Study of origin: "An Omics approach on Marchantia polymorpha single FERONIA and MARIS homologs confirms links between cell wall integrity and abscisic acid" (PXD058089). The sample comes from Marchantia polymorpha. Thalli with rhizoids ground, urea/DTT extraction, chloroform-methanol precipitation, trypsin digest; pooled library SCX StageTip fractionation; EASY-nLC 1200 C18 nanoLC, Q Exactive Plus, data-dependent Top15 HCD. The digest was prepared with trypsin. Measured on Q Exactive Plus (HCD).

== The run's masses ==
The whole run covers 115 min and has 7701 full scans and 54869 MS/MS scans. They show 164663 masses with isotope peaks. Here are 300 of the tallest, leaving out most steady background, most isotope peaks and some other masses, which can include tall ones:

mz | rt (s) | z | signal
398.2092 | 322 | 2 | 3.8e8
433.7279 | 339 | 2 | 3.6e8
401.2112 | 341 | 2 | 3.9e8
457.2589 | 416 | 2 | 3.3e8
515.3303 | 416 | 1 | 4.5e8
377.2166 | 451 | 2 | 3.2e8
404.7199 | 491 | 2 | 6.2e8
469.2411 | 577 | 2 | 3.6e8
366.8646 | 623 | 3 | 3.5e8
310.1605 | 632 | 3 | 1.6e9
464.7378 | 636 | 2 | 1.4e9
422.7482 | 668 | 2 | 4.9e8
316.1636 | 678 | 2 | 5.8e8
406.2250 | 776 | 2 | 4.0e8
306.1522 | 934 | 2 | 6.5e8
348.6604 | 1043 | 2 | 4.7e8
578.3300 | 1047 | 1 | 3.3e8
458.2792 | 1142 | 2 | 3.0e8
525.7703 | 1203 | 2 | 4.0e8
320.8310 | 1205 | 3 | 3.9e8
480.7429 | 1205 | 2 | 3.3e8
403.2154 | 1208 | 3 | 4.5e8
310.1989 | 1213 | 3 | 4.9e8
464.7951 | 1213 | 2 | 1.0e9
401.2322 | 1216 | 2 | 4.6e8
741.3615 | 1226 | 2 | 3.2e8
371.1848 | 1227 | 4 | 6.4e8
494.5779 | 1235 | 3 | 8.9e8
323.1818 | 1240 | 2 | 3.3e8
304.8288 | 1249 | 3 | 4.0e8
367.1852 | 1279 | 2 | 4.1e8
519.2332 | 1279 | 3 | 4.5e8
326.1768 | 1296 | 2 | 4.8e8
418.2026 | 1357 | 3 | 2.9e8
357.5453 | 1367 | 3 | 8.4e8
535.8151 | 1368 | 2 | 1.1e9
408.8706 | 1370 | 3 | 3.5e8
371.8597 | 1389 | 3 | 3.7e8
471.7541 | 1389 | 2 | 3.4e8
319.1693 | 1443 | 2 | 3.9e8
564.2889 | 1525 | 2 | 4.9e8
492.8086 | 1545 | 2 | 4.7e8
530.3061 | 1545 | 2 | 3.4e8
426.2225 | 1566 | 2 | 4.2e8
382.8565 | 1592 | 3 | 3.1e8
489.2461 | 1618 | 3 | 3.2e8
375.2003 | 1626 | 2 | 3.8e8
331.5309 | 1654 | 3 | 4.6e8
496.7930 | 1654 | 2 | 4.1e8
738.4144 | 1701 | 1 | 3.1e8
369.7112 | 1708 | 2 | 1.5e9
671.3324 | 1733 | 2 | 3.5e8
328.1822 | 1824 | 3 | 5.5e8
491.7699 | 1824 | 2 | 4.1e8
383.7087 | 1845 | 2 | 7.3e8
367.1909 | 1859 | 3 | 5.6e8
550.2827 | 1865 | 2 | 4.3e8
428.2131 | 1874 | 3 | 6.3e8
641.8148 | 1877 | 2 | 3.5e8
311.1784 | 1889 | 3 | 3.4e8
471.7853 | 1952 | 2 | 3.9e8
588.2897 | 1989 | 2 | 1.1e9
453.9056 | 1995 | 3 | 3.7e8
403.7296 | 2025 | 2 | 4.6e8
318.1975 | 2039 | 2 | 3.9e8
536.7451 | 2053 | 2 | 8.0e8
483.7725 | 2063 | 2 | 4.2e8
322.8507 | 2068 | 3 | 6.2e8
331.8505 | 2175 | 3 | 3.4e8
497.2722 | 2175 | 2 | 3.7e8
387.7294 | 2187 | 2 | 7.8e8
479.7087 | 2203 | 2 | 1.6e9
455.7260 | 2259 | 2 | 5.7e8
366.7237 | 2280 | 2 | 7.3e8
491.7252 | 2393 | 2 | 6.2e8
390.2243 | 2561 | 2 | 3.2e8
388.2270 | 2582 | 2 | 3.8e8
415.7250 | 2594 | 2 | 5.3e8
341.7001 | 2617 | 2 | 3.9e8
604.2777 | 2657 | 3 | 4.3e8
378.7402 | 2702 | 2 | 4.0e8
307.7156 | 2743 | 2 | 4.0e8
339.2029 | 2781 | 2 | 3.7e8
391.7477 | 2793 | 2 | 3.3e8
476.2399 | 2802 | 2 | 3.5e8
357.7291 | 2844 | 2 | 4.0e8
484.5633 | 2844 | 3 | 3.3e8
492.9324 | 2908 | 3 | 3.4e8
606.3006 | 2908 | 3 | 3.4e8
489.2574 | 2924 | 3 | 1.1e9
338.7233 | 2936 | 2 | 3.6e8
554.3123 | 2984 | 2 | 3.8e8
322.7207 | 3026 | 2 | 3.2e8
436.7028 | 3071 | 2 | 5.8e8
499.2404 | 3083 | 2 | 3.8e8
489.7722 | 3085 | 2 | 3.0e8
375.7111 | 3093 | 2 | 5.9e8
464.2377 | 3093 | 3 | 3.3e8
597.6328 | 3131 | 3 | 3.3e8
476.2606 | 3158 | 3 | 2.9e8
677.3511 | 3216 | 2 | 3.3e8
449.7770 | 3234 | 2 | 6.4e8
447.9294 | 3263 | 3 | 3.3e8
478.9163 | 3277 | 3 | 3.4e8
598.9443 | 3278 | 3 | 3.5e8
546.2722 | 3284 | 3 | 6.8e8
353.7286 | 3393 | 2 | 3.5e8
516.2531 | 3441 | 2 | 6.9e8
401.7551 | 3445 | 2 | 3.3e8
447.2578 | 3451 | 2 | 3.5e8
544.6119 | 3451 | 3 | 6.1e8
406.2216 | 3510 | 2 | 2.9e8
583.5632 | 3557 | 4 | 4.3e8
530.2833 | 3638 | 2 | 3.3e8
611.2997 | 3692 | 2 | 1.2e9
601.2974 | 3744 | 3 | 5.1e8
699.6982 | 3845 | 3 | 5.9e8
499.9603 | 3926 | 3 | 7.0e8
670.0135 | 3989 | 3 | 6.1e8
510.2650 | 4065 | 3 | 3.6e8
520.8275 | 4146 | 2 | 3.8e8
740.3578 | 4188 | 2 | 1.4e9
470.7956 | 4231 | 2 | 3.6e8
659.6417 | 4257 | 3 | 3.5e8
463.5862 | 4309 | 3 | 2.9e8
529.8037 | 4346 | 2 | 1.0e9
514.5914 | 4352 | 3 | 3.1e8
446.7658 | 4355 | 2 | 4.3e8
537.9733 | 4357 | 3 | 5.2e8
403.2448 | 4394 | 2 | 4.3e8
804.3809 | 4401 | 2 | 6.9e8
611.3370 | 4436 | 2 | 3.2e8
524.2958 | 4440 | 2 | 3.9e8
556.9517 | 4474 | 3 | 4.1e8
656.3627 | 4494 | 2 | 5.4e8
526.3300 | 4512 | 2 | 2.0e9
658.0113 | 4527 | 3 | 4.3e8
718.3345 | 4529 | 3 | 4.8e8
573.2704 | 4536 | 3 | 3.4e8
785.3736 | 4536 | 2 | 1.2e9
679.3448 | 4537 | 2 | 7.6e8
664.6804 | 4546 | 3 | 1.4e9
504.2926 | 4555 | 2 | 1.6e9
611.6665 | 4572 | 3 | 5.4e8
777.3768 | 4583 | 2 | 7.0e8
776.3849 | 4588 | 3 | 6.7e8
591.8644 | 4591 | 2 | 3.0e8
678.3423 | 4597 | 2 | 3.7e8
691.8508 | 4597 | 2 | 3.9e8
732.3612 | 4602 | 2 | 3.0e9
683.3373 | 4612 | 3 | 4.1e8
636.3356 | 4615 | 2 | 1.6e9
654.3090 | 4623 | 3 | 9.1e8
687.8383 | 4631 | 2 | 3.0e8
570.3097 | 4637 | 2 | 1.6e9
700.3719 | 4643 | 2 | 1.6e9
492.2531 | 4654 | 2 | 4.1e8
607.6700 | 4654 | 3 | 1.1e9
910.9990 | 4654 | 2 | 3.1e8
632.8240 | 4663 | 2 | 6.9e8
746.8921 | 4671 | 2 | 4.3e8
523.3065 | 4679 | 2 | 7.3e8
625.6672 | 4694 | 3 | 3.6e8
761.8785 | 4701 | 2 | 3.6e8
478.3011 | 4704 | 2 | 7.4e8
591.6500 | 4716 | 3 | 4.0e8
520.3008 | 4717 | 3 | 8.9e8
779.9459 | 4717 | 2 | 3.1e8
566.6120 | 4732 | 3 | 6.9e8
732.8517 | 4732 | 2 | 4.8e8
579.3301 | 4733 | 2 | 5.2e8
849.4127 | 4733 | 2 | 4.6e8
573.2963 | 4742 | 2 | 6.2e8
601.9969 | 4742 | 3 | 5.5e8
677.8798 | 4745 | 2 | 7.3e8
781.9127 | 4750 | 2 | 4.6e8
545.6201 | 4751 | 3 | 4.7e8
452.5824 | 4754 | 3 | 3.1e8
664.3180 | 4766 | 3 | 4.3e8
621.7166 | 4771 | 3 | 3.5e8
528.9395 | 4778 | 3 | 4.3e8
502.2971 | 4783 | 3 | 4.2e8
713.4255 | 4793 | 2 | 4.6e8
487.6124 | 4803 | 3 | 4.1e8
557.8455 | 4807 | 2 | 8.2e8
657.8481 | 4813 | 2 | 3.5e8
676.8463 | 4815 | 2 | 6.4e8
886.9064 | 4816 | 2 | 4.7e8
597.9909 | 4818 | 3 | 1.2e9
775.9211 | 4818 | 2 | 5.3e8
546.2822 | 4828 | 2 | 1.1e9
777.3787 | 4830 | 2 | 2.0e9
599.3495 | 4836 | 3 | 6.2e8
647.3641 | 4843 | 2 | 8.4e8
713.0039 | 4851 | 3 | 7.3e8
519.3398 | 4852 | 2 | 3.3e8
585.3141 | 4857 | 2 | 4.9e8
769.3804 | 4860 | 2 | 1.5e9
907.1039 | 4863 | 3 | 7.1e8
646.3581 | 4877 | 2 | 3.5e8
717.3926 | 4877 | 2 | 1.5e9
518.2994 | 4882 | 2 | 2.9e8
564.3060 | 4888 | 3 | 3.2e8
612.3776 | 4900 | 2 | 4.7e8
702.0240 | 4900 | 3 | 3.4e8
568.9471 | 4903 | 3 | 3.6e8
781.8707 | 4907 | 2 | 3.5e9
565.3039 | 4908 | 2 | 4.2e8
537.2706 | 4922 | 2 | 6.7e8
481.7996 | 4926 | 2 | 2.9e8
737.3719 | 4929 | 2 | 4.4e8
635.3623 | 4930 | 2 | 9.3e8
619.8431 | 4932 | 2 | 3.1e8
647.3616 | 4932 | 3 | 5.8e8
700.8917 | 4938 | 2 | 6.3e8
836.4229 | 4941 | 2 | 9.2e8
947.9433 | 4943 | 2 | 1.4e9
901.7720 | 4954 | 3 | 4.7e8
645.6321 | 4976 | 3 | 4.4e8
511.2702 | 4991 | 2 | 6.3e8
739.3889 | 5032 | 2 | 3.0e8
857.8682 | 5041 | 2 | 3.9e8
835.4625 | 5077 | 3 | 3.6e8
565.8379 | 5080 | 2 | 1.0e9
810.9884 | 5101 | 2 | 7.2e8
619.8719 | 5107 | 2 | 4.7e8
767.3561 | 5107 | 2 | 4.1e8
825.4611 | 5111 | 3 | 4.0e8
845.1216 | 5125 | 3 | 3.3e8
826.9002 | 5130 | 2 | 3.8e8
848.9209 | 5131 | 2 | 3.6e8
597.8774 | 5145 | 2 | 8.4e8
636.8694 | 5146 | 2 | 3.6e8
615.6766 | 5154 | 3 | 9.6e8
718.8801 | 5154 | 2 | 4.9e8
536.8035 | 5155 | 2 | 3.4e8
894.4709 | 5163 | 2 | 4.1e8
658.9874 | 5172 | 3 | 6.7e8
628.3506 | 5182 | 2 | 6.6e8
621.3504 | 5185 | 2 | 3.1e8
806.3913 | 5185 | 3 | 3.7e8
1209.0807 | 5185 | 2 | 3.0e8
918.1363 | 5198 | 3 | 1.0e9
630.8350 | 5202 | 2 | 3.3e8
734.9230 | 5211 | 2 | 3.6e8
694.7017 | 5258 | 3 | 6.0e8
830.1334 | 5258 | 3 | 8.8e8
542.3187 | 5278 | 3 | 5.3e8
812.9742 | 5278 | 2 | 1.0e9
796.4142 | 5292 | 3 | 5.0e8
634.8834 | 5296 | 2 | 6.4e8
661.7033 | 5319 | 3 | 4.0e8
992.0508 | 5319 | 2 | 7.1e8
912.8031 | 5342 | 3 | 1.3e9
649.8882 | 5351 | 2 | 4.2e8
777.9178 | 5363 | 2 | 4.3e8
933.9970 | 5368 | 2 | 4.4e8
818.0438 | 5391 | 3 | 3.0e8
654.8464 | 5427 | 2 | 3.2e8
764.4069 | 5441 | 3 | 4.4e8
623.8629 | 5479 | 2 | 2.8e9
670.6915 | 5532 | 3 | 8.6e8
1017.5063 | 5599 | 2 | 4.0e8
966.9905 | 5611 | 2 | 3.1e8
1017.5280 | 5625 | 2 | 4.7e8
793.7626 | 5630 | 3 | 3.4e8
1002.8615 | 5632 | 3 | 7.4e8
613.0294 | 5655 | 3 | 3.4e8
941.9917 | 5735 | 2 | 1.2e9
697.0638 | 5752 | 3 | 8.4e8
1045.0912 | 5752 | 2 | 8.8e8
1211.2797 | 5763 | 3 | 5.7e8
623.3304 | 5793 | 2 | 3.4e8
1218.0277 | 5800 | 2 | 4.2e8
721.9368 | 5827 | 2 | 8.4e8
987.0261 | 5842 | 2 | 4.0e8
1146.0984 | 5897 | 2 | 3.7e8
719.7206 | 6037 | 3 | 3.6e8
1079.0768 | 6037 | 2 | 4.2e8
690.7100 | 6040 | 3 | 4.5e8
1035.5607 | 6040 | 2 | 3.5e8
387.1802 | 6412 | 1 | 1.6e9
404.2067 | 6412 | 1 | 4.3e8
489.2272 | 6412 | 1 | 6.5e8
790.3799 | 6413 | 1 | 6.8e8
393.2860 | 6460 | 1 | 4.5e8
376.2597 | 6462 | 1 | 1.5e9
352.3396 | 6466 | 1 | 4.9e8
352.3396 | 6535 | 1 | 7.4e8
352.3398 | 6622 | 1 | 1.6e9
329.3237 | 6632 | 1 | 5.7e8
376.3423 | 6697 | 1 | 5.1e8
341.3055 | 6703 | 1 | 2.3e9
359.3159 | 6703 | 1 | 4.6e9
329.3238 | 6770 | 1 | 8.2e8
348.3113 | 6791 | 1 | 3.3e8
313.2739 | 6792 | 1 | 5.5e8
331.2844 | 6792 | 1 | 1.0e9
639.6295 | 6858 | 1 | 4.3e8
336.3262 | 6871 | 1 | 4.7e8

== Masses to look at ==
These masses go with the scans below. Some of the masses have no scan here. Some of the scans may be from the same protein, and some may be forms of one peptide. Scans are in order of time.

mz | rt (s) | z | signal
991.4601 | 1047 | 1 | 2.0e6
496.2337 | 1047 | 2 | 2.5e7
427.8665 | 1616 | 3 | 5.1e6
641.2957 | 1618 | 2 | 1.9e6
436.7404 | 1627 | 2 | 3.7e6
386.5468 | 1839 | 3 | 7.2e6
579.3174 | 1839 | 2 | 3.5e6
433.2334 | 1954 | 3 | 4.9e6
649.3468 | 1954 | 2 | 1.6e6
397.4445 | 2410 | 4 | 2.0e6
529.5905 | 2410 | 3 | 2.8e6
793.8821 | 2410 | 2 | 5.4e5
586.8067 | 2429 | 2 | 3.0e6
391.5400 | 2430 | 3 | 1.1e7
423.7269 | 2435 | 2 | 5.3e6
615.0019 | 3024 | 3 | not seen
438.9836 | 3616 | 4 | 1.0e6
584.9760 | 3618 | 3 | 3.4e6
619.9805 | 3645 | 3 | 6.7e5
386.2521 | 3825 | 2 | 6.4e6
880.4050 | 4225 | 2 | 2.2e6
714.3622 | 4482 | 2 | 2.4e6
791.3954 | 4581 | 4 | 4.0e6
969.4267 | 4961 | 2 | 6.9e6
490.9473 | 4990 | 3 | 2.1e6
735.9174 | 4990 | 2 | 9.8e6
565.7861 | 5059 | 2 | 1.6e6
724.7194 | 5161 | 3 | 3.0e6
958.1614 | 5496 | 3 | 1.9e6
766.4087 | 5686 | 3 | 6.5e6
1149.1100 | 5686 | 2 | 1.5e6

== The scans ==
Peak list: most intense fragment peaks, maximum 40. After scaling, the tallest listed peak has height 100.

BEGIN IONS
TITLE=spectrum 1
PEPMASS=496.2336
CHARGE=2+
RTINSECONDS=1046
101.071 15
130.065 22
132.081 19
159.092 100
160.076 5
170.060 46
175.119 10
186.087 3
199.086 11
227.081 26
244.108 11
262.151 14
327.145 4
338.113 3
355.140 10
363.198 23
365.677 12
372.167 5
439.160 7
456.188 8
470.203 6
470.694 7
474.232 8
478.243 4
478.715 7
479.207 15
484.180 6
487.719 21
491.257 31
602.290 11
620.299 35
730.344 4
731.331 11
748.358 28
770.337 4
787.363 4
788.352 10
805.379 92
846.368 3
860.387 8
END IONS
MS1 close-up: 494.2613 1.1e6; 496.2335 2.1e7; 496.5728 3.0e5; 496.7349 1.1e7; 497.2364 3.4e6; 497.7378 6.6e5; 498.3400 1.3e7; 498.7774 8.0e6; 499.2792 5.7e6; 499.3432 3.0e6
Peptide: WGQEQTSR
Match probability: 99%
Matched peaks:
101.071,Q immonium
159.092,W immonium
175.119,y1
186.087,int. GQ
244.108,b2
262.151,y2
355.140,b3-NH3
363.198,y3
365.677,y6-H2O^2
372.167,b3
474.232,y4-NH3
484.180,b4-NH3
487.719,parent-NH3^2
491.257,y4
602.290,y5-H2O
620.299,y5
730.344,y6-H2O
731.331,y6-NH3
748.358,y6
787.363,y7-H2O
788.352,y7-NH3
805.379,y7

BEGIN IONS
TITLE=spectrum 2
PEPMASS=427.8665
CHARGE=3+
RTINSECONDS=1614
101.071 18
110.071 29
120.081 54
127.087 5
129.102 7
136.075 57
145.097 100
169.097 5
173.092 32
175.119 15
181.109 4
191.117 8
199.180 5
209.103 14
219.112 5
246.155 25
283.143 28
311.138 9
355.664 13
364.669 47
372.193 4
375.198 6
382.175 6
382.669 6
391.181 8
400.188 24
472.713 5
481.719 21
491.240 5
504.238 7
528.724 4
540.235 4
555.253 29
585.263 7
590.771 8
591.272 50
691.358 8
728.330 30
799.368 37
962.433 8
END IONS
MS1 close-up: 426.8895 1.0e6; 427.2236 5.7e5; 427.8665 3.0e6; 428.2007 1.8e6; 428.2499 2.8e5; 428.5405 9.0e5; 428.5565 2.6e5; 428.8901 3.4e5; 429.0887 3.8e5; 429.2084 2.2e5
Peptide: TAFYAHSEEAR
Match probability: 99%
Matched peaks:
110.071,H immonium
120.081,F immonium
136.075,Y immonium
145.097,a2
173.092,b2
175.119,y1
181.109,int. AH-CO
191.117,int. AF-CO
209.103,int. AH
219.112,int. AF
246.155,y2
283.143,int. FY-CO
311.138,int. FY
355.664,y6-H2O^2
364.669,y6^2
375.198,y3
382.175,int. AFY
391.181,y7-H2O^2
400.188,y7^2
472.713,y8-H2O^2
481.719,y8^2
504.238,y4
555.253,y9^2
590.771,y10^2
591.272,y5
728.330,y6
799.368,y7
962.433,y8

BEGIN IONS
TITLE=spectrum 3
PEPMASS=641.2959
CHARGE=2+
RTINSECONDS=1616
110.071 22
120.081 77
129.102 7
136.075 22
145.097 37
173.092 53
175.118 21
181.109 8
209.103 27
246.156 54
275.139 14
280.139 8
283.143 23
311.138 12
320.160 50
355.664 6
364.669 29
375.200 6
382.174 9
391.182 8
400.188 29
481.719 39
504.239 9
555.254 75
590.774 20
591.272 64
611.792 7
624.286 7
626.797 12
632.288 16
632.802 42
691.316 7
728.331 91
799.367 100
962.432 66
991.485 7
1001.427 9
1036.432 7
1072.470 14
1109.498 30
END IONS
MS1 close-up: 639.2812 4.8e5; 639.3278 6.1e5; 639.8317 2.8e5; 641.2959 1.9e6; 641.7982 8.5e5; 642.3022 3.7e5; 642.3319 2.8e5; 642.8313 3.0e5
Same neutral mass as scan 2, at another charge and at about the same time. The peaks in common include that scan's y6, y6^2, y7, y7^2, y8, y8^2, y9^2 and y10^2.
Peptide: TAFYAHSEEAR
Match probability: 99%
Matched peaks:
110.071,H immonium
120.081,F immonium
136.075,Y immonium
145.097,a2
173.092,b2
175.118,y1
181.109,int. AH-CO
209.103,int. AH
246.156,y2
283.143,int. FY-CO
311.138,int. FY
320.160,b3
355.664,y6-H2O^2
364.669,y6^2
375.200,y3
382.174,int. AFY
391.182,y7-H2O^2
400.188,y7^2
481.719,y8^2
504.239,y4
555.254,y9^2
590.774,y10^2
591.272,y5
632.288,parent-H2O^2
691.316,b6
728.331,y6
799.367,y7
962.432,y8
1036.432,b9
1109.498,y9

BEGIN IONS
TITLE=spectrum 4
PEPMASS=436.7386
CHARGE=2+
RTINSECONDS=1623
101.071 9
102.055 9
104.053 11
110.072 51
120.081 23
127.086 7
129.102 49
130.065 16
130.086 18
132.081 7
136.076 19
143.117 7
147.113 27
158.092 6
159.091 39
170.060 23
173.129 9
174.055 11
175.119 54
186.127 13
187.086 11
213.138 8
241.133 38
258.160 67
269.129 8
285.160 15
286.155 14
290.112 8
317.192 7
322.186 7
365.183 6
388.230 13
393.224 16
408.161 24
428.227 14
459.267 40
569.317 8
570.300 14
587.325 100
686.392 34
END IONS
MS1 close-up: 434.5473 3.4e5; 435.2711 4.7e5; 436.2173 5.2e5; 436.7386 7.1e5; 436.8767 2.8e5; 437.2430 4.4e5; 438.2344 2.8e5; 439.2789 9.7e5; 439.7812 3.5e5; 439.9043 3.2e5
Peptide: WVQAAAAR
Match probability: 99%
Matched peaks:
101.071,Q immonium
158.092,y1-NH3
159.091,W immonium
175.119,y1
258.160,a2
286.155,b2
317.192,y3
388.230,y4
428.227,parent-NH3^2
459.267,y5
570.300,y6-NH3
587.325,y6
686.392,y7

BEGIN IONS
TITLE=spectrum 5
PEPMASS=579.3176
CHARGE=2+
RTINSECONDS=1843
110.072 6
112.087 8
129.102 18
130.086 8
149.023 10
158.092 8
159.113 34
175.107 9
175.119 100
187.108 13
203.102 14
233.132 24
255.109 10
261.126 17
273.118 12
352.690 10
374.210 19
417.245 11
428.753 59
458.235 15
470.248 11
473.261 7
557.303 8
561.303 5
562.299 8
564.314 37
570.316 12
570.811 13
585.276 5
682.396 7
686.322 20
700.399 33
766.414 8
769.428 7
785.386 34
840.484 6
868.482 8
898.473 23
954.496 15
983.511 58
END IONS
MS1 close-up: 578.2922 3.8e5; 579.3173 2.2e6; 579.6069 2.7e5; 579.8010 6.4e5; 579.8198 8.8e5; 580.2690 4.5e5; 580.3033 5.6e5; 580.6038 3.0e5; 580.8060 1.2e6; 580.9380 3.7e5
Peptide: SVDRPLTVDR
Match probability: 99%
Matched peaks:
112.087,R-NH3 immonium
158.092,y1-NH3
159.113,a2
175.119,y1
187.108,b2
273.118,y2-NH3
428.753,y7^2
458.235,b4
570.316,parent-H2O^2
700.399,y6
769.428,b7
868.482,b8
954.496,y8-NH3
983.511,b9

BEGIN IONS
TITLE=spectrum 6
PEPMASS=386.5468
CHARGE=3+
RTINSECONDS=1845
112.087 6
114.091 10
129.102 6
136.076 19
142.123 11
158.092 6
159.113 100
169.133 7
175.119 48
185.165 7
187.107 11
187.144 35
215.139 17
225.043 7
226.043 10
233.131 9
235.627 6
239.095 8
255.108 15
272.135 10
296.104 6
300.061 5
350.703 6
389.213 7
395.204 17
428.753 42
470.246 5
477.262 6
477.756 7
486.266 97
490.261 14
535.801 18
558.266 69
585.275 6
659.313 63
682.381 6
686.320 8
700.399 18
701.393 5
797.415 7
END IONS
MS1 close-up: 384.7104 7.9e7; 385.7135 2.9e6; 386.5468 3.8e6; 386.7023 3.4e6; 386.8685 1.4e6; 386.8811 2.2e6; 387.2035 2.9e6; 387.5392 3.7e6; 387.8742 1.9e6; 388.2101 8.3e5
The same neutral mass as scan 5, in a different charge state and at about the same time. Recurring here: scan 5's b2, y1, y6 and y7^2.
Peptide: SVDRPLTVDR
Match probability: 99%
Matched peaks:
112.087,R-NH3 immonium
158.092,y1-NH3
159.113,a2
175.119,y1
187.107,b2
187.144,int. LT-CO
215.139,int. LT
272.135,y2-H2O
350.703,y6^2
389.213,y3
428.753,y7^2
477.262,y8-H2O^2
477.756,y8-NH3^2
486.266,y8^2
490.261,y4
535.801,y9^2
682.381,y6-H2O
700.399,y6

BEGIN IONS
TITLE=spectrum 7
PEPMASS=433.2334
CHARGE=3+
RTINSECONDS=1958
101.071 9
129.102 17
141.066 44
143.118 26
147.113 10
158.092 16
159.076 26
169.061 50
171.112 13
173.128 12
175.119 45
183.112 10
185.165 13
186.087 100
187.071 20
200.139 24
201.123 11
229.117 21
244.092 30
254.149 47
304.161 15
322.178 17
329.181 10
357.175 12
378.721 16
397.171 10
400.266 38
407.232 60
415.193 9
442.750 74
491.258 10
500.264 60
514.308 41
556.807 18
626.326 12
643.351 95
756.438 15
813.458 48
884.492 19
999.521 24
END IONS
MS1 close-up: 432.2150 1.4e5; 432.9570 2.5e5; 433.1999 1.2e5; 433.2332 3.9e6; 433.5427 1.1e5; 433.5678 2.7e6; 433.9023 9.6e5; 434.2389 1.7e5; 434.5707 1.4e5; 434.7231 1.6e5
Peptide: ANIDAGIENPKR
Match probability: 99%
Matched peaks:
143.118,int. GI-CO
158.092,a2
159.076,int. DA-CO
169.061,b2-NH3
171.112,int. GI
175.119,y1
186.087,b2
187.071,int. DA
201.123,int. ID-CO
229.117,int. ID
244.092,int. EN
322.178,y5^2
357.175,int. IEN
378.721,y6^2
397.171,b4-NH3
400.266,y3
407.232,y7^2
442.750,y8^2
491.258,y9-H2O^2
500.264,y9^2
514.308,y4
556.807,y10^2
626.326,y5-NH3
643.351,y5
756.438,y6
813.458,y7
884.492,y8
999.521,y9

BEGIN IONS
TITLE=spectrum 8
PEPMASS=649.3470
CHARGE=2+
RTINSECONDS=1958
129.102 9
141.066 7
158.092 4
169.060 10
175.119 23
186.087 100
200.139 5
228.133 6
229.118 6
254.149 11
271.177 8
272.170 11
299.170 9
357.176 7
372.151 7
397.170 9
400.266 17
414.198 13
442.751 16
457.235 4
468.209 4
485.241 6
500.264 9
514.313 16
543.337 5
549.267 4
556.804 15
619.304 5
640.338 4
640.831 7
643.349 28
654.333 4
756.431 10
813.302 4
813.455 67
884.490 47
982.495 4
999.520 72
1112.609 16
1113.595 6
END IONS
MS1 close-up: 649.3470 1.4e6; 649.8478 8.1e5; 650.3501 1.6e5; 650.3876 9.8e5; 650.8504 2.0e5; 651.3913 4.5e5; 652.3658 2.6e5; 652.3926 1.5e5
The same neutral mass as scan 7, in a different charge state and at about the same time. Recurring here: that scan's y5, y6, y7, y8, y8^2, y9, y9^2 and y10^2.
Peptide: ANIDAGIENPKR
Match probability: 99%
Matched peaks:
158.092,a2
169.060,b2-NH3
175.119,y1
186.087,b2
200.139,int. NI-CO
228.133,int. NI
229.118,int. ID
271.177,a3
299.170,b3
357.176,int. IEN
397.170,b4-NH3
400.266,y3
414.198,b4
442.751,y8^2
468.209,b5-NH3
485.241,b5
500.264,y9^2
514.313,y4
556.804,y10^2
640.338,parent-H2O^2
640.831,parent-NH3^2
643.349,y5
756.431,y6
813.455,y7
884.490,y8
982.495,y9-NH3
999.520,y9
1112.609,y10

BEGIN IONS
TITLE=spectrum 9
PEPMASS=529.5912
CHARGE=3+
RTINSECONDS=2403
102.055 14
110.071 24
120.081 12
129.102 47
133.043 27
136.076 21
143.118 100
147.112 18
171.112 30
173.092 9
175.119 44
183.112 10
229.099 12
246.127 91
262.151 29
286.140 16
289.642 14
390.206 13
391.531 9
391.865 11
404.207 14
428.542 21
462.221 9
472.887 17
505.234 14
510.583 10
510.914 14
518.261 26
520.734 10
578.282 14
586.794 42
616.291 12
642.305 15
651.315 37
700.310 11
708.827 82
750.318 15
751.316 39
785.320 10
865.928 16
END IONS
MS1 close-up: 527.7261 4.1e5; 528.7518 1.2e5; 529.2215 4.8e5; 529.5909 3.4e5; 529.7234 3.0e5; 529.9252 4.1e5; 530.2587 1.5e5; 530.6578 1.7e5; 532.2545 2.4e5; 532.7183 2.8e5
Peptide: GLDEHIDRYPESR
Match probability: 99%
Matched peaks:
102.055,E immonium
110.071,H immonium
136.076,Y immonium
143.118,a2
171.112,b2
175.119,y1
262.151,y2
286.140,b3
404.207,y6^2
472.887,y11^3
510.583,y12^3
510.914,y12^3 13C
518.261,y8^2
578.282,y9-NH3^2
586.794,y9^2
642.305,y10-H2O^2
651.315,y5
700.310,y11-NH3^2
708.827,y11^2

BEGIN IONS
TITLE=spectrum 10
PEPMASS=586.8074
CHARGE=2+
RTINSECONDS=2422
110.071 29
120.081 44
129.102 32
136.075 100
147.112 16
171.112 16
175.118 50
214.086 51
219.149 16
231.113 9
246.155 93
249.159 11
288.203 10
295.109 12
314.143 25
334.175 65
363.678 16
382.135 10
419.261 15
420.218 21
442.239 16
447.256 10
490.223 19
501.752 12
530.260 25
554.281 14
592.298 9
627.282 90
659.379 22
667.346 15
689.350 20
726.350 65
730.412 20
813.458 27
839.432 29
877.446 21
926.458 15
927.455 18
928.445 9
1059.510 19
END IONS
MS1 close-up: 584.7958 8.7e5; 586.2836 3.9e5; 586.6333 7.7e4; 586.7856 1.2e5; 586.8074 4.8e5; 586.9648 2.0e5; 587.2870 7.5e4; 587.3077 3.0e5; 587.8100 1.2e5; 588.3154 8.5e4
Peptide: IGYLVHEDAR
Match probability: 99%
Matched peaks:
110.071,H immonium
136.075,Y immonium
171.112,b2
175.118,y1
246.155,y2
314.143,y5^2
334.175,b3
363.678,y6^2
382.135,int. HED
419.261,a4
420.218,y7^2
447.256,b4
490.223,y4
501.752,y8^2
530.260,y9^2
627.282,y5
726.350,y6
839.432,y7
927.455,b8
1059.510,y9

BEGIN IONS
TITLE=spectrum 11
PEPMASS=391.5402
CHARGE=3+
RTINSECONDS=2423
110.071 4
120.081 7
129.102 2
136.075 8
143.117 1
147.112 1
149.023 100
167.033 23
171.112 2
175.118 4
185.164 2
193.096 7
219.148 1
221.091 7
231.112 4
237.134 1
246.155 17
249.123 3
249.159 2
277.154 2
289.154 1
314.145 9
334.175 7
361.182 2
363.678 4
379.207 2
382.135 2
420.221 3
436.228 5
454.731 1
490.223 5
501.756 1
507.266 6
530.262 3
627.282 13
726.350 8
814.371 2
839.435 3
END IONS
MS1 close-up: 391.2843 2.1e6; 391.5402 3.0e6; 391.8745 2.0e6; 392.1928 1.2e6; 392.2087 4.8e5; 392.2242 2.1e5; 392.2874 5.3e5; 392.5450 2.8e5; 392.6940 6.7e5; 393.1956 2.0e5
The same neutral mass as scan 10, in a different charge state and at about the same time. Shared peaks include that scan's y5, y5^2, y6, y6^2, y7, y7^2, y8^2 and y9^2.
Peptide: IGYLVHEDAR
Match probability: 99%
Matched peaks:
110.071,H immonium
136.075,Y immonium
143.117,a2
171.112,b2
175.118,y1
246.155,y2
314.145,y5^2
334.175,b3
361.182,y3
363.678,y6^2
382.135,int. HED
420.221,y7^2
490.223,y4
501.756,y8^2
530.262,y9^2
627.282,y5
726.350,y6
839.435,y7

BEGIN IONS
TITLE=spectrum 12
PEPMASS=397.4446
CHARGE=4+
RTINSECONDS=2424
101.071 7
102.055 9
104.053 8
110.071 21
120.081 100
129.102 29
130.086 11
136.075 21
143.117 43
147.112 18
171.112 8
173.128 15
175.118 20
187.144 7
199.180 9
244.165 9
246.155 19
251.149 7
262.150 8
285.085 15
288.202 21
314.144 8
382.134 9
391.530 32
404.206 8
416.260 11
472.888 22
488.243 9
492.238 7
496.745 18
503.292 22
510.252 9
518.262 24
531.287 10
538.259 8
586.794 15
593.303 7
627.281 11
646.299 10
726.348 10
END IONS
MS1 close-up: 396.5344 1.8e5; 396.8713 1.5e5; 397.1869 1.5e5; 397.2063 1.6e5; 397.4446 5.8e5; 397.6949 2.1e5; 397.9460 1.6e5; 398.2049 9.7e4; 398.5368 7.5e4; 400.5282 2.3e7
Same neutral mass as scan 9, at another charge and at about the same time. Recurring here: scan 9's b2, y1, y2, y6^2, y8^2, y9^2 and y11^3.
Peptide: GLDEHIDRYPESR
Match probability: 99%
Matched peaks:
102.055,E immonium
110.071,H immonium
136.075,Y immonium
143.117,a2
171.112,b2
175.118,y1
262.150,y2
382.134,int. DEH
391.530,y9^3
404.206,y6^2
472.888,y11^3
488.243,y4
518.262,y8^2
586.794,y9^2

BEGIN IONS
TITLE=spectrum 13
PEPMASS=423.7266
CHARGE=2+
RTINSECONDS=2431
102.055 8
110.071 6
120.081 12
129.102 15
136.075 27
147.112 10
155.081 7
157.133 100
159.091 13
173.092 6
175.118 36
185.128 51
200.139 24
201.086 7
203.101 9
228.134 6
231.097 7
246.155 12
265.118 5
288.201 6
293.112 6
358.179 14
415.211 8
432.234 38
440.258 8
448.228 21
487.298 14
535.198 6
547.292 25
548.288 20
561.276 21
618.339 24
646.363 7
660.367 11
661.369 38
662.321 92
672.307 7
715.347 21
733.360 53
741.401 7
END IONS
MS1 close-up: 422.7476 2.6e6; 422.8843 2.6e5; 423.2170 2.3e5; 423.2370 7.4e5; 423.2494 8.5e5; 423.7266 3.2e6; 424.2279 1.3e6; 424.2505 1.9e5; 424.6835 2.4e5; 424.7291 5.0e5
Peptide: LATEWAR
Match probability: 99%
Matched peaks:
102.055,E immonium
155.081,int. AT-H2O
157.133,a2
159.091,W immonium
173.092,int. AT
175.118,y1
185.128,b2
203.101,int. TE-CO
231.097,int. TE
246.155,y2
358.179,y6-H2O^2
432.234,y3
561.276,y4
662.321,y5
715.347,y6-H2O
733.360,y6

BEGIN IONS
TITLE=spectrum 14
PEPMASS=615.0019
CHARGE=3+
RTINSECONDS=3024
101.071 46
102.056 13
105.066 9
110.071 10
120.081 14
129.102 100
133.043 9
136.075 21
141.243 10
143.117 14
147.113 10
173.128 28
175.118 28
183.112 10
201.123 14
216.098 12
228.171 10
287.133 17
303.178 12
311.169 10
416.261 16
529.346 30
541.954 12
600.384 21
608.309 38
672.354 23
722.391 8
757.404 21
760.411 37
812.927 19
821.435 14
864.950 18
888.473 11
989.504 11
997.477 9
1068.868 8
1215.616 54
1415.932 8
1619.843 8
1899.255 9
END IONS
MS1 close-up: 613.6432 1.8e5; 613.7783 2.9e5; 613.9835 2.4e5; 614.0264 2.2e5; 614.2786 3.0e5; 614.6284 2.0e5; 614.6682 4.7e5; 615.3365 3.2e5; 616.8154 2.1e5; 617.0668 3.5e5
Peptide: LSQAVKPETQC(cam)ALIQR via the M+1 peak
Match probability: 99%
Matched peaks:
101.071,Q immonium
102.056,E immonium
133.043,C(cam) immonium
173.128,a2
175.118,y1
183.112,b2-H2O
201.123,b2
216.098,int. SQ
228.171,int. VK
287.133,int. SQA
303.178,y2
311.169,b3-H2O
416.261,y3
529.346,y4
600.384,y5
608.309,y10^2
672.354,y11^2
757.404,y13^2
760.411,y6
812.927,y14-NH3^2
821.435,y14^2
864.950,y15^2
888.473,y7
989.504,y8
1215.616,y10

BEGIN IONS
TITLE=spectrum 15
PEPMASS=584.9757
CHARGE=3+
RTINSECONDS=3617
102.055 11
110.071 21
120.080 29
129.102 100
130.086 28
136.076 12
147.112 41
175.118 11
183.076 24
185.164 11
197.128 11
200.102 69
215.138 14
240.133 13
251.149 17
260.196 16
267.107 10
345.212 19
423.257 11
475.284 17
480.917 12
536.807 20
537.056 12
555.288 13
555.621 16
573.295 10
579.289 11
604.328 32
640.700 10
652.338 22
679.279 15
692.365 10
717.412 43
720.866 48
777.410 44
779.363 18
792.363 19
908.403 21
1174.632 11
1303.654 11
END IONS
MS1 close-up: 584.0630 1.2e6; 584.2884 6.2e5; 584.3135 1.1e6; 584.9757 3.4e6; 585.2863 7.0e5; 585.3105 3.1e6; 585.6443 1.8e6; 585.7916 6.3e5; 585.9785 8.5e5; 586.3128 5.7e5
Peptide: AQLHEAEEKLESQLK
Match probability: 99%
Matched peaks:
102.055,E immonium
110.071,H immonium
129.102,y1-H2O
130.086,y1-NH3
147.112,y1
183.076,b2-NH3
200.102,b2
251.149,int. LH
260.196,y2
267.107,int. HE
423.257,y7^2
475.284,y4
480.917,y12^3
579.289,b5
604.328,y5
652.338,y11^2
717.412,y6
720.866,y12^2
777.410,y13^2
779.363,b7
908.403,b8
1174.632,y10
1303.654,y11

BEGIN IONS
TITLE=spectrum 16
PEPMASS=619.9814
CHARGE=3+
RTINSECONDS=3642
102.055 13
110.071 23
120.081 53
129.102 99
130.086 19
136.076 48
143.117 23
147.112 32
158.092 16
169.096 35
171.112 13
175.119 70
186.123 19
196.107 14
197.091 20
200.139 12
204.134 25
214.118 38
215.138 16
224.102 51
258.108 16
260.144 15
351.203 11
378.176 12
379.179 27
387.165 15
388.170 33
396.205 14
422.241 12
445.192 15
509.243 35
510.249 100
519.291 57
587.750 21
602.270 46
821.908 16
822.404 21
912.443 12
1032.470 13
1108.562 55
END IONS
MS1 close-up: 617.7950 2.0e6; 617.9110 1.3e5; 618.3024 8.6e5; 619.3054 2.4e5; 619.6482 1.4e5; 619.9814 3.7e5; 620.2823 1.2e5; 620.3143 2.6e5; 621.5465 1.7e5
Peptide: VNSSTMKPVYETPAFGK via the M+2 peak
Match probability: 99%
Matched peaks:
102.055,E immonium
120.081,F immonium
129.102,y1-H2O
130.086,y1-NH3
136.076,Y immonium
147.112,y1
169.096,int. PA
186.123,a2
196.107,b2-H2O
197.091,b2-NH3
204.134,y2
214.118,b2
260.144,int. MK
351.203,y3
422.241,y4
519.291,y5
821.908,y15^2
822.404,y15^2 13C
912.443,y8
1108.562,y10

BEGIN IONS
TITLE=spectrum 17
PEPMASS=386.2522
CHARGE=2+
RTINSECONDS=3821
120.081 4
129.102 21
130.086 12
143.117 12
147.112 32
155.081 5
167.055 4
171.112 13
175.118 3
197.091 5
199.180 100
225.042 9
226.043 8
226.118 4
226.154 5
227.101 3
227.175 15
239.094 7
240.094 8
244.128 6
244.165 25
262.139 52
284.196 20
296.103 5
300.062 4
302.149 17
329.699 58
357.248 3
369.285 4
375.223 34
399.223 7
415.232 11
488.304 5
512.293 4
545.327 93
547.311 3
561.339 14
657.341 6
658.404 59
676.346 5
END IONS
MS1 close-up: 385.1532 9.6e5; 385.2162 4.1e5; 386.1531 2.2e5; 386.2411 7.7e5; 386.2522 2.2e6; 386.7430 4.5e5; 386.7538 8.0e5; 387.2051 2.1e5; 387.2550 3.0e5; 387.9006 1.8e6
Peptide: LLGIIDK
Match probability: 99%
Matched peaks:
129.102,y1-H2O
130.086,y1-NH3
143.117,int. LG-CO
147.112,y1
171.112,int. LG
199.180,a2
227.175,b2
244.128,y2-H2O
262.139,y2
284.196,b3
375.223,y3
399.223,int. GIID
488.304,y4
545.327,y5

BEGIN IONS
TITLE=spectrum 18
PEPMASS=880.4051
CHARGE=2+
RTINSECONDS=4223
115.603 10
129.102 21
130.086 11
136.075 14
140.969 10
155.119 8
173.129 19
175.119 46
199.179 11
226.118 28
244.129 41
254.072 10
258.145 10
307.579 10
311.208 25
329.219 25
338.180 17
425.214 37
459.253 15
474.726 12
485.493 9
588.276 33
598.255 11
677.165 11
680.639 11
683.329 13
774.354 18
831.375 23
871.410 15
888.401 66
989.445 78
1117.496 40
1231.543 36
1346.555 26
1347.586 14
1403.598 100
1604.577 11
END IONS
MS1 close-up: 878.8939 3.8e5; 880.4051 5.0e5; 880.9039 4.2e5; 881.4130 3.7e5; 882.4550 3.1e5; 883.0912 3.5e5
Peptide: VGSIGDNQTGGWYSYR
Match probability: 99%
Matched peaks:
129.102,a2
136.075,Y immonium
175.119,y1
226.118,b3-H2O
244.129,b3
258.145,int. GSI
338.180,y2
425.214,y3
588.276,y4
774.354,y5
831.375,y6
871.410,parent-H2O^2
888.401,y7
989.445,y8
1117.496,y9
1231.543,y10
1346.555,y11
1403.598,y12

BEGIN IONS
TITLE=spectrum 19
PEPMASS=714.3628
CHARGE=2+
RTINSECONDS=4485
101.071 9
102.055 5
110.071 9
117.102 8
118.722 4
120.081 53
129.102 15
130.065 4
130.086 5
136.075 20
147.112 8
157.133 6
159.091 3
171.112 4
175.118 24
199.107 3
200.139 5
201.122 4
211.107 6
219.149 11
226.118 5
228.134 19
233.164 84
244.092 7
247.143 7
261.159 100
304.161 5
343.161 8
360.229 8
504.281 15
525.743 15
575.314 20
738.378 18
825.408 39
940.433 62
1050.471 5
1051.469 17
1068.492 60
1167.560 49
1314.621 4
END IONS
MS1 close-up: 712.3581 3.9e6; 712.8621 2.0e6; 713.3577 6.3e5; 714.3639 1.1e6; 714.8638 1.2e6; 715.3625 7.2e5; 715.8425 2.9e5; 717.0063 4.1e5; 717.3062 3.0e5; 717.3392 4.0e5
Peptide: LFVQDSYASLER
Match probability: 99%
Matched peaks:
101.071,Q immonium
102.055,E immonium
120.081,F immonium
136.075,Y immonium
175.118,y1
200.139,int. VQ-CO
201.122,int. SL
219.149,int. FV-CO
228.134,int. VQ
233.164,a2
244.092,int. QD
247.143,int. FV
261.159,b2
304.161,y2
343.161,int. VQD
360.229,b3
504.281,y4
525.743,y9-H2O^2
575.314,y5
738.378,y6
825.408,y7
940.433,y8
1051.469,y9-NH3
1068.492,y9
1167.560,y10
1314.621,y11

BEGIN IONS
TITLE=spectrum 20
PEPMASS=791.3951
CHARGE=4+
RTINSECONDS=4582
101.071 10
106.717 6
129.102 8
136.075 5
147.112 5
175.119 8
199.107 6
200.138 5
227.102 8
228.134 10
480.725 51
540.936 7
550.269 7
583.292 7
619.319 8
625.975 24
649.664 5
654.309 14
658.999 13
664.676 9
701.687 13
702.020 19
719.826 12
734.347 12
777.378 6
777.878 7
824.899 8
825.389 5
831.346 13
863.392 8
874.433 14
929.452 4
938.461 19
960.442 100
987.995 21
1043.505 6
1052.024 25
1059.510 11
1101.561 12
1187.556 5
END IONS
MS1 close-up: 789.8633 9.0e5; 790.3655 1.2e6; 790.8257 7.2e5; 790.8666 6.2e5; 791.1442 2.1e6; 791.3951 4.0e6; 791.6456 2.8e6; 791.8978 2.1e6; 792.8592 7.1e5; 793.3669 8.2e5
Peptide: ERDEVSDVKDQHPIVQVQVPEDMEAIR via the M+1 peak
Match probability: 99%
Matched peaks:
101.071,Q immonium
175.119,y1
199.107,int. PE-CO
200.138,int. VQ-CO
227.102,int. PE
228.134,int. VQ
480.725,y8^2
550.269,b14^3
583.292,b15^3
619.319,y5
625.975,b16^3
658.999,b17^3
701.687,b18^3
702.020,y18^3
719.826,b12^2
734.347,y6
824.899,b14^2
831.346,b7
863.392,y7
874.433,b15^2
929.452,b16-H2O^2
938.461,b16^2
960.442,y8
987.995,b17^2
1043.505,b18-NH3^2
1052.024,b18^2
1059.510,y9
1101.561,b19^2

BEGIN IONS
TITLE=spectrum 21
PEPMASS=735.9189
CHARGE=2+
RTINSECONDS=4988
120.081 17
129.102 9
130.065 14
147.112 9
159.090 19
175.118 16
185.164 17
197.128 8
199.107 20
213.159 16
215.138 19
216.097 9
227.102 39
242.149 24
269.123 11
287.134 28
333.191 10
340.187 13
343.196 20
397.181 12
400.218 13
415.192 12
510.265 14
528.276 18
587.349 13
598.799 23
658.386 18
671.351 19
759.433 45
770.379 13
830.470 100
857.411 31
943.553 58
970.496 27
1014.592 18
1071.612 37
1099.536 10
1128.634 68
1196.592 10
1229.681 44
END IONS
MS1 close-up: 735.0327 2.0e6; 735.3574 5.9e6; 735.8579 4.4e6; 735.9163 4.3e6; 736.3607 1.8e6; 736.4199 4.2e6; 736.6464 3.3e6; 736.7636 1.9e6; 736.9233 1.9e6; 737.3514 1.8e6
Peptide: GAITGGAIATAAEVLR
Match probability: 99%
Matched peaks:
175.118,y1
185.164,int. VL-CO
197.128,int. IT-H2O
213.159,int. VL
215.138,int. IT
216.097,int. TGG
242.149,b3
287.134,int. TGGA
343.196,b4
400.218,b5
510.265,b7-H2O
528.276,b7
587.349,y5
658.386,y6
759.433,y7
830.470,y8
943.553,y9
1014.592,y10
1071.612,y11
1128.634,y12
1229.681,y13

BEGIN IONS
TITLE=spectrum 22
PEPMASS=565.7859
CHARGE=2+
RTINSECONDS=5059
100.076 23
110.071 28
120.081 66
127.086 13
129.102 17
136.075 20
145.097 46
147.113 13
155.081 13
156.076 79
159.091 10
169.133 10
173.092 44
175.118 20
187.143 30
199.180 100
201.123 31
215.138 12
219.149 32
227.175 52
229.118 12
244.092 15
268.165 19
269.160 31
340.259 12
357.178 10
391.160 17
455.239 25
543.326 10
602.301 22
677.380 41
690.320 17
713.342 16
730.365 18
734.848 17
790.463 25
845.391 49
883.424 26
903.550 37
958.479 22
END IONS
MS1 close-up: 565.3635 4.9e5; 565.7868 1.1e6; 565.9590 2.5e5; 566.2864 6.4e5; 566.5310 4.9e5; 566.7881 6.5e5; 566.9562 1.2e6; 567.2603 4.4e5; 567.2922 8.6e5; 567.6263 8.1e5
Peptide: ATLDQFWLH
Match probability: 99%
Matched peaks:
110.071,H immonium
120.081,F immonium
145.097,a2
155.081,b2-H2O
156.076,y1
159.091,W immonium
173.092,b2
187.143,int. TL-CO
201.123,int. LD-CO
215.138,int. TL
229.118,int. LD
244.092,int. DQ
268.165,b3-H2O
269.160,y2
357.178,int. LDQ
391.160,int. DQF
455.239,y3
602.301,y4
713.342,y5-NH3
730.365,y5
845.391,y6
958.479,y7

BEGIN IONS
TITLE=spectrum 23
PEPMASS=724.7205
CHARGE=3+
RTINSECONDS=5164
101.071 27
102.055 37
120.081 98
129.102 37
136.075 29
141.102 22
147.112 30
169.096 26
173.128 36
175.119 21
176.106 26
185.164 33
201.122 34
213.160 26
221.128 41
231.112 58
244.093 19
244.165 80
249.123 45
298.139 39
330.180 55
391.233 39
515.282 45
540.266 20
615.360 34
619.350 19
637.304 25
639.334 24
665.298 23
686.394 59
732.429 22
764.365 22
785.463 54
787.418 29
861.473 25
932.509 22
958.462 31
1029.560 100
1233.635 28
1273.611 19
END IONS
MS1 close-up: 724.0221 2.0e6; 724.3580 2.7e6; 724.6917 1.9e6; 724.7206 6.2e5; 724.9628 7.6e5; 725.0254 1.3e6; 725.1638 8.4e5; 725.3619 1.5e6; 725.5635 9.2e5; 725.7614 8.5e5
Peptide: ALRPEFEDVDTLVAVNLNR via the M+1 peak
Match probability: 90%
Matched peaks:
102.055,E immonium
120.081,F immonium
175.119,y1
615.360,y5
637.304,b11^2
686.394,y6
785.463,y7
958.462,b8
1273.611,b11

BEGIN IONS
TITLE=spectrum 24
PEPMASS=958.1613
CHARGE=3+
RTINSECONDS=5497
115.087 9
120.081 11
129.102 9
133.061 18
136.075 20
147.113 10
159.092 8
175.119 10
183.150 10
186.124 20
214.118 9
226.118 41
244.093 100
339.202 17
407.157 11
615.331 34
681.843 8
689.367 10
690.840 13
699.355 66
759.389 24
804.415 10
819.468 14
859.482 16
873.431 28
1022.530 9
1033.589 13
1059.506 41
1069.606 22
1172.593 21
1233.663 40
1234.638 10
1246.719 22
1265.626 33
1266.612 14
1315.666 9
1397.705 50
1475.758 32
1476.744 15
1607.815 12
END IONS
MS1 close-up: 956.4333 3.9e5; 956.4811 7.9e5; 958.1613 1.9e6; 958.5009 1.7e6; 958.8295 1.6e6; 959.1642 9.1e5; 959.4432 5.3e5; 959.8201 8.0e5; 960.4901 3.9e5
Peptide: DQYPQVQHVGLPLPQLWNGSPLEEK
Match probability: 99%
Matched peaks:
129.102,y1-H2O
136.075,Y immonium
147.113,y1
159.092,W immonium
226.118,int. PQ
244.093,b2
339.202,int. LPQ
407.157,b3
615.331,y5
681.843,b12^2
690.840,y12-NH3^2
699.355,y12^2
759.389,y7
873.431,y8
1059.506,y9
1172.593,y10
1233.663,y22^2
1234.638,b22^2
1265.626,b11
1397.705,y12
1475.758,b13

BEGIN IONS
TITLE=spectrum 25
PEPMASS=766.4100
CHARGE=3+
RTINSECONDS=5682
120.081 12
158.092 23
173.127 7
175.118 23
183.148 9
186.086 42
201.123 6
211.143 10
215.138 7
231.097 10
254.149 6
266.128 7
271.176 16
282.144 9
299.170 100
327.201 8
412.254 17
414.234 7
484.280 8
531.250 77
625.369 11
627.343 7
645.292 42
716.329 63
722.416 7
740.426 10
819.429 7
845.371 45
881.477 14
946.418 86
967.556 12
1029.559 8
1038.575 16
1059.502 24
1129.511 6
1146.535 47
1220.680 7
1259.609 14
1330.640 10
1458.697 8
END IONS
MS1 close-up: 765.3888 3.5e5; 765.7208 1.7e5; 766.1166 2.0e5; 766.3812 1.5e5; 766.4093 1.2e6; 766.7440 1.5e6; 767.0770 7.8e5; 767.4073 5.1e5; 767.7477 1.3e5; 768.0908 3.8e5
Peptide: NALLGGVLTGAALSLTEANPGSDR
Match probability: 99%
Matched peaks:
158.092,a2
173.127,int. LS-CO
175.118,y1
186.086,b2
201.123,int. LS
215.138,int. LT
231.097,int. TE
266.128,y5^2
271.176,a3
282.144,b3-NH3
299.170,b3
327.201,int. LGGV
412.254,b4
531.250,y5
625.369,b7
645.292,y6
716.329,y7
845.371,y8
946.418,y9
967.556,b11
1059.502,y10
1129.511,y11-NH3
1146.535,y11
1259.609,y12

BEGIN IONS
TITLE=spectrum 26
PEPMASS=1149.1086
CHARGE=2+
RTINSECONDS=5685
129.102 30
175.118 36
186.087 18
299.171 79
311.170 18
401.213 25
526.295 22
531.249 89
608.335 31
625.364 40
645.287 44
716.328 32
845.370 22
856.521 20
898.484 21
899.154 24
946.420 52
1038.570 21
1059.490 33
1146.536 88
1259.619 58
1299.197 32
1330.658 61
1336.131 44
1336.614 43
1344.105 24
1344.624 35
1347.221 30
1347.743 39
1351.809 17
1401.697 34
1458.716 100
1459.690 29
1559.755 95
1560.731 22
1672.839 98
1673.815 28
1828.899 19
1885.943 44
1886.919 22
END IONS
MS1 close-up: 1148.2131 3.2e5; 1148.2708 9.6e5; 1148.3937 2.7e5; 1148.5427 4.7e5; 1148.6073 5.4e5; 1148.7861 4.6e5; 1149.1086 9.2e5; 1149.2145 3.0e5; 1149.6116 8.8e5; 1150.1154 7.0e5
The same neutral mass as scan 25, at another charge and at about the same time. The peaks in common include that scan's y5, y6, y7, y8, y9, y10, y11 and y12.
Peptide: NALLGGVLTGAALSLTEANPGSDR
Match probability: 99%
Matched peaks:
175.118,y1
186.087,b2
299.171,b3
526.295,b6
531.249,y5
608.335,b7-NH3
625.364,b7
645.287,y6
716.328,y7
845.370,y8
946.420,y9
1059.490,y10
1146.536,y11
1259.619,y12
1330.658,y13
1351.809,b15
1401.697,y14
1458.716,y15
1559.755,y16
1672.839,y17
1885.943,y20

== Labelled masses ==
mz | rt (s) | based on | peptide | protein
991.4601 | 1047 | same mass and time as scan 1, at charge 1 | WGQEQTSR | Uncharacterized protein (A0A176VP48)
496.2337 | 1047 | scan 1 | WGQEQTSR | Uncharacterized protein (A0A176VP48)
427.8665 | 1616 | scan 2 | TAFYAHSEEAR | MICOS complex subunit MIC60 (A0A176VK28)
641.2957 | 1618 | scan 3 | TAFYAHSEEAR | MICOS complex subunit MIC60 (A0A176VK28)
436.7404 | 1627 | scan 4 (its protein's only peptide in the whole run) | WVQAAAAR | Uncharacterized protein (A0AAF6BHV4) (rests on one peptide)
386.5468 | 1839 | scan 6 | SVDRPLTVDR | MICOS complex subunit MIC60 (A0A176VK28)
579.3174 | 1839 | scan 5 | SVDRPLTVDR | MICOS complex subunit MIC60 (A0A176VK28)
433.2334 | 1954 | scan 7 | ANIDAGIENPKR | Uncharacterized protein (A0A176VP48)
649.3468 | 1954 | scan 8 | ANIDAGIENPKR | Uncharacterized protein (A0A176VP48)
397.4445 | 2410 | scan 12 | GLDEHIDRYPESR | MICOS complex subunit MIC60 (A0A176VK28)
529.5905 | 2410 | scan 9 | GLDEHIDRYPESR | MICOS complex subunit MIC60 (A0A176VK28)
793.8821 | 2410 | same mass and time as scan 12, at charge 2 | GLDEHIDRYPESR | MICOS complex subunit MIC60 (A0A176VK28)
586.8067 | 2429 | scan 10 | IGYLVHEDAR | eIF-4F 25 kDa subunit (A0A176WBP8)
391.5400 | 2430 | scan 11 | IGYLVHEDAR | eIF-4F 25 kDa subunit (A0A176WBP8)
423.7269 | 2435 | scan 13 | LATEWAR | MICOS complex subunit MIC60 (A0A176VK28)
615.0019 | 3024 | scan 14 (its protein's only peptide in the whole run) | LSQAVKPETQC(cam)ALIQR via the M+1 peak | Uncharacterized protein (A0AAF6BHV4) (rests on one peptide)
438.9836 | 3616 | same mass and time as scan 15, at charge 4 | AQLHEAEEKLESQLK | MICOS complex subunit MIC60 (A0A176VK28)
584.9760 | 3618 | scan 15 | AQLHEAEEKLESQLK | MICOS complex subunit MIC60 (A0A176VK28)
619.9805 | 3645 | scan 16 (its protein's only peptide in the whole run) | VNSSTMKPVYETPAFGK via the M+2 peak | rhamnogalacturonan endolyase (A0A176VNZ0) (rests on one peptide)
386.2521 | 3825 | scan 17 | LLGIIDK | Uncharacterized protein (A0A176W2B1)
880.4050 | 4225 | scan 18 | VGSIGDNQTGGWYSYR | Uncharacterized protein (A0A176W2B1)
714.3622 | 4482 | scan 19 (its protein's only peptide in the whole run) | LFVQDSYASLER | rhamnogalacturonan endolyase (A0A176VNZ0) (rests on one peptide)
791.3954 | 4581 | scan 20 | ERDEVSDVKDQHPIVQVQVPEDMEAIR via the M+1 peak | MICOS complex subunit MIC60 (A0A176VK28)
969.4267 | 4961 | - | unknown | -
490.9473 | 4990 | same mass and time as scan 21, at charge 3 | GAITGGAIATAAEVLR | Uncharacterized protein (A0A176VP48)
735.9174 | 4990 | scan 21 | GAITGGAIATAAEVLR | Uncharacterized protein (A0A176VP48)
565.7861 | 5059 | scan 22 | ATLDQFWLH | eIF-4F 25 kDa subunit (A0A176WBP8)
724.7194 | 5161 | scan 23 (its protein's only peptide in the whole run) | ALRPEFEDVDTLVAVNLNR via the M+1 peak | Uncharacterized protein (A0AAF6BHV4) (rests on one peptide)
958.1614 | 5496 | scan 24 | DQYPQVQHVGLPLPQLWNGSPLEEK | MICOS complex subunit MIC60 (A0A176VK28)
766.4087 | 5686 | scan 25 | NALLGGVLTGAALSLTEANPGSDR | Uncharacterized protein (A0A176VP48)
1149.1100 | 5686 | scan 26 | NALLGGVLTGAALSLTEANPGSDR | Uncharacterized protein (A0A176VP48)

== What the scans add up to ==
- Scans 1, 7, 8, 21, 25 and 26: 4 peptides of Uncharacterized protein (AXG93_2675s1240, A0A176VP48). These scans cover residues 164-171, 174-185, 272-295 and 299-314 of its 317 residues.
- Scans 2, 3, 5, 6, 9, 12, 13, 15, 20 and 24: 7 peptides of MICOS complex subunit MIC60 (AXG93_3818s1240, A0A176VK28). These scans cover residues 90-114, 119-128, 244-270, 342-354, 461-475, 523-533 and 707-713 of its 740 residues.
- Scans 4, 14 and 23: 3 peptides of Uncharacterized protein (Mp_5g13180, A0AAF6BHV4). These scans cover residues 62-80, 201-216 and 295-302 of its 462 residues.
- Scans 10, 11 and 22: 2 peptides of eIF-4F 25 kDa subunit (AXG93_3016s1100, A0A176WBP8). These scans cover residues 138-146 and 272-281 of its 293 residues.
- Scans 16 and 19: 2 peptides of rhamnogalacturonan endolyase (AXG93_531s1100, A0A176VNZ0). These scans cover residues 333-344 and 552-568 of its 770 residues.
- Scans 17 and 18: 2 peptides of Uncharacterized protein (AXG93_4009s1180, A0A176W2B1). These scans cover residues 215-230 and 291-297 of its 316 residues.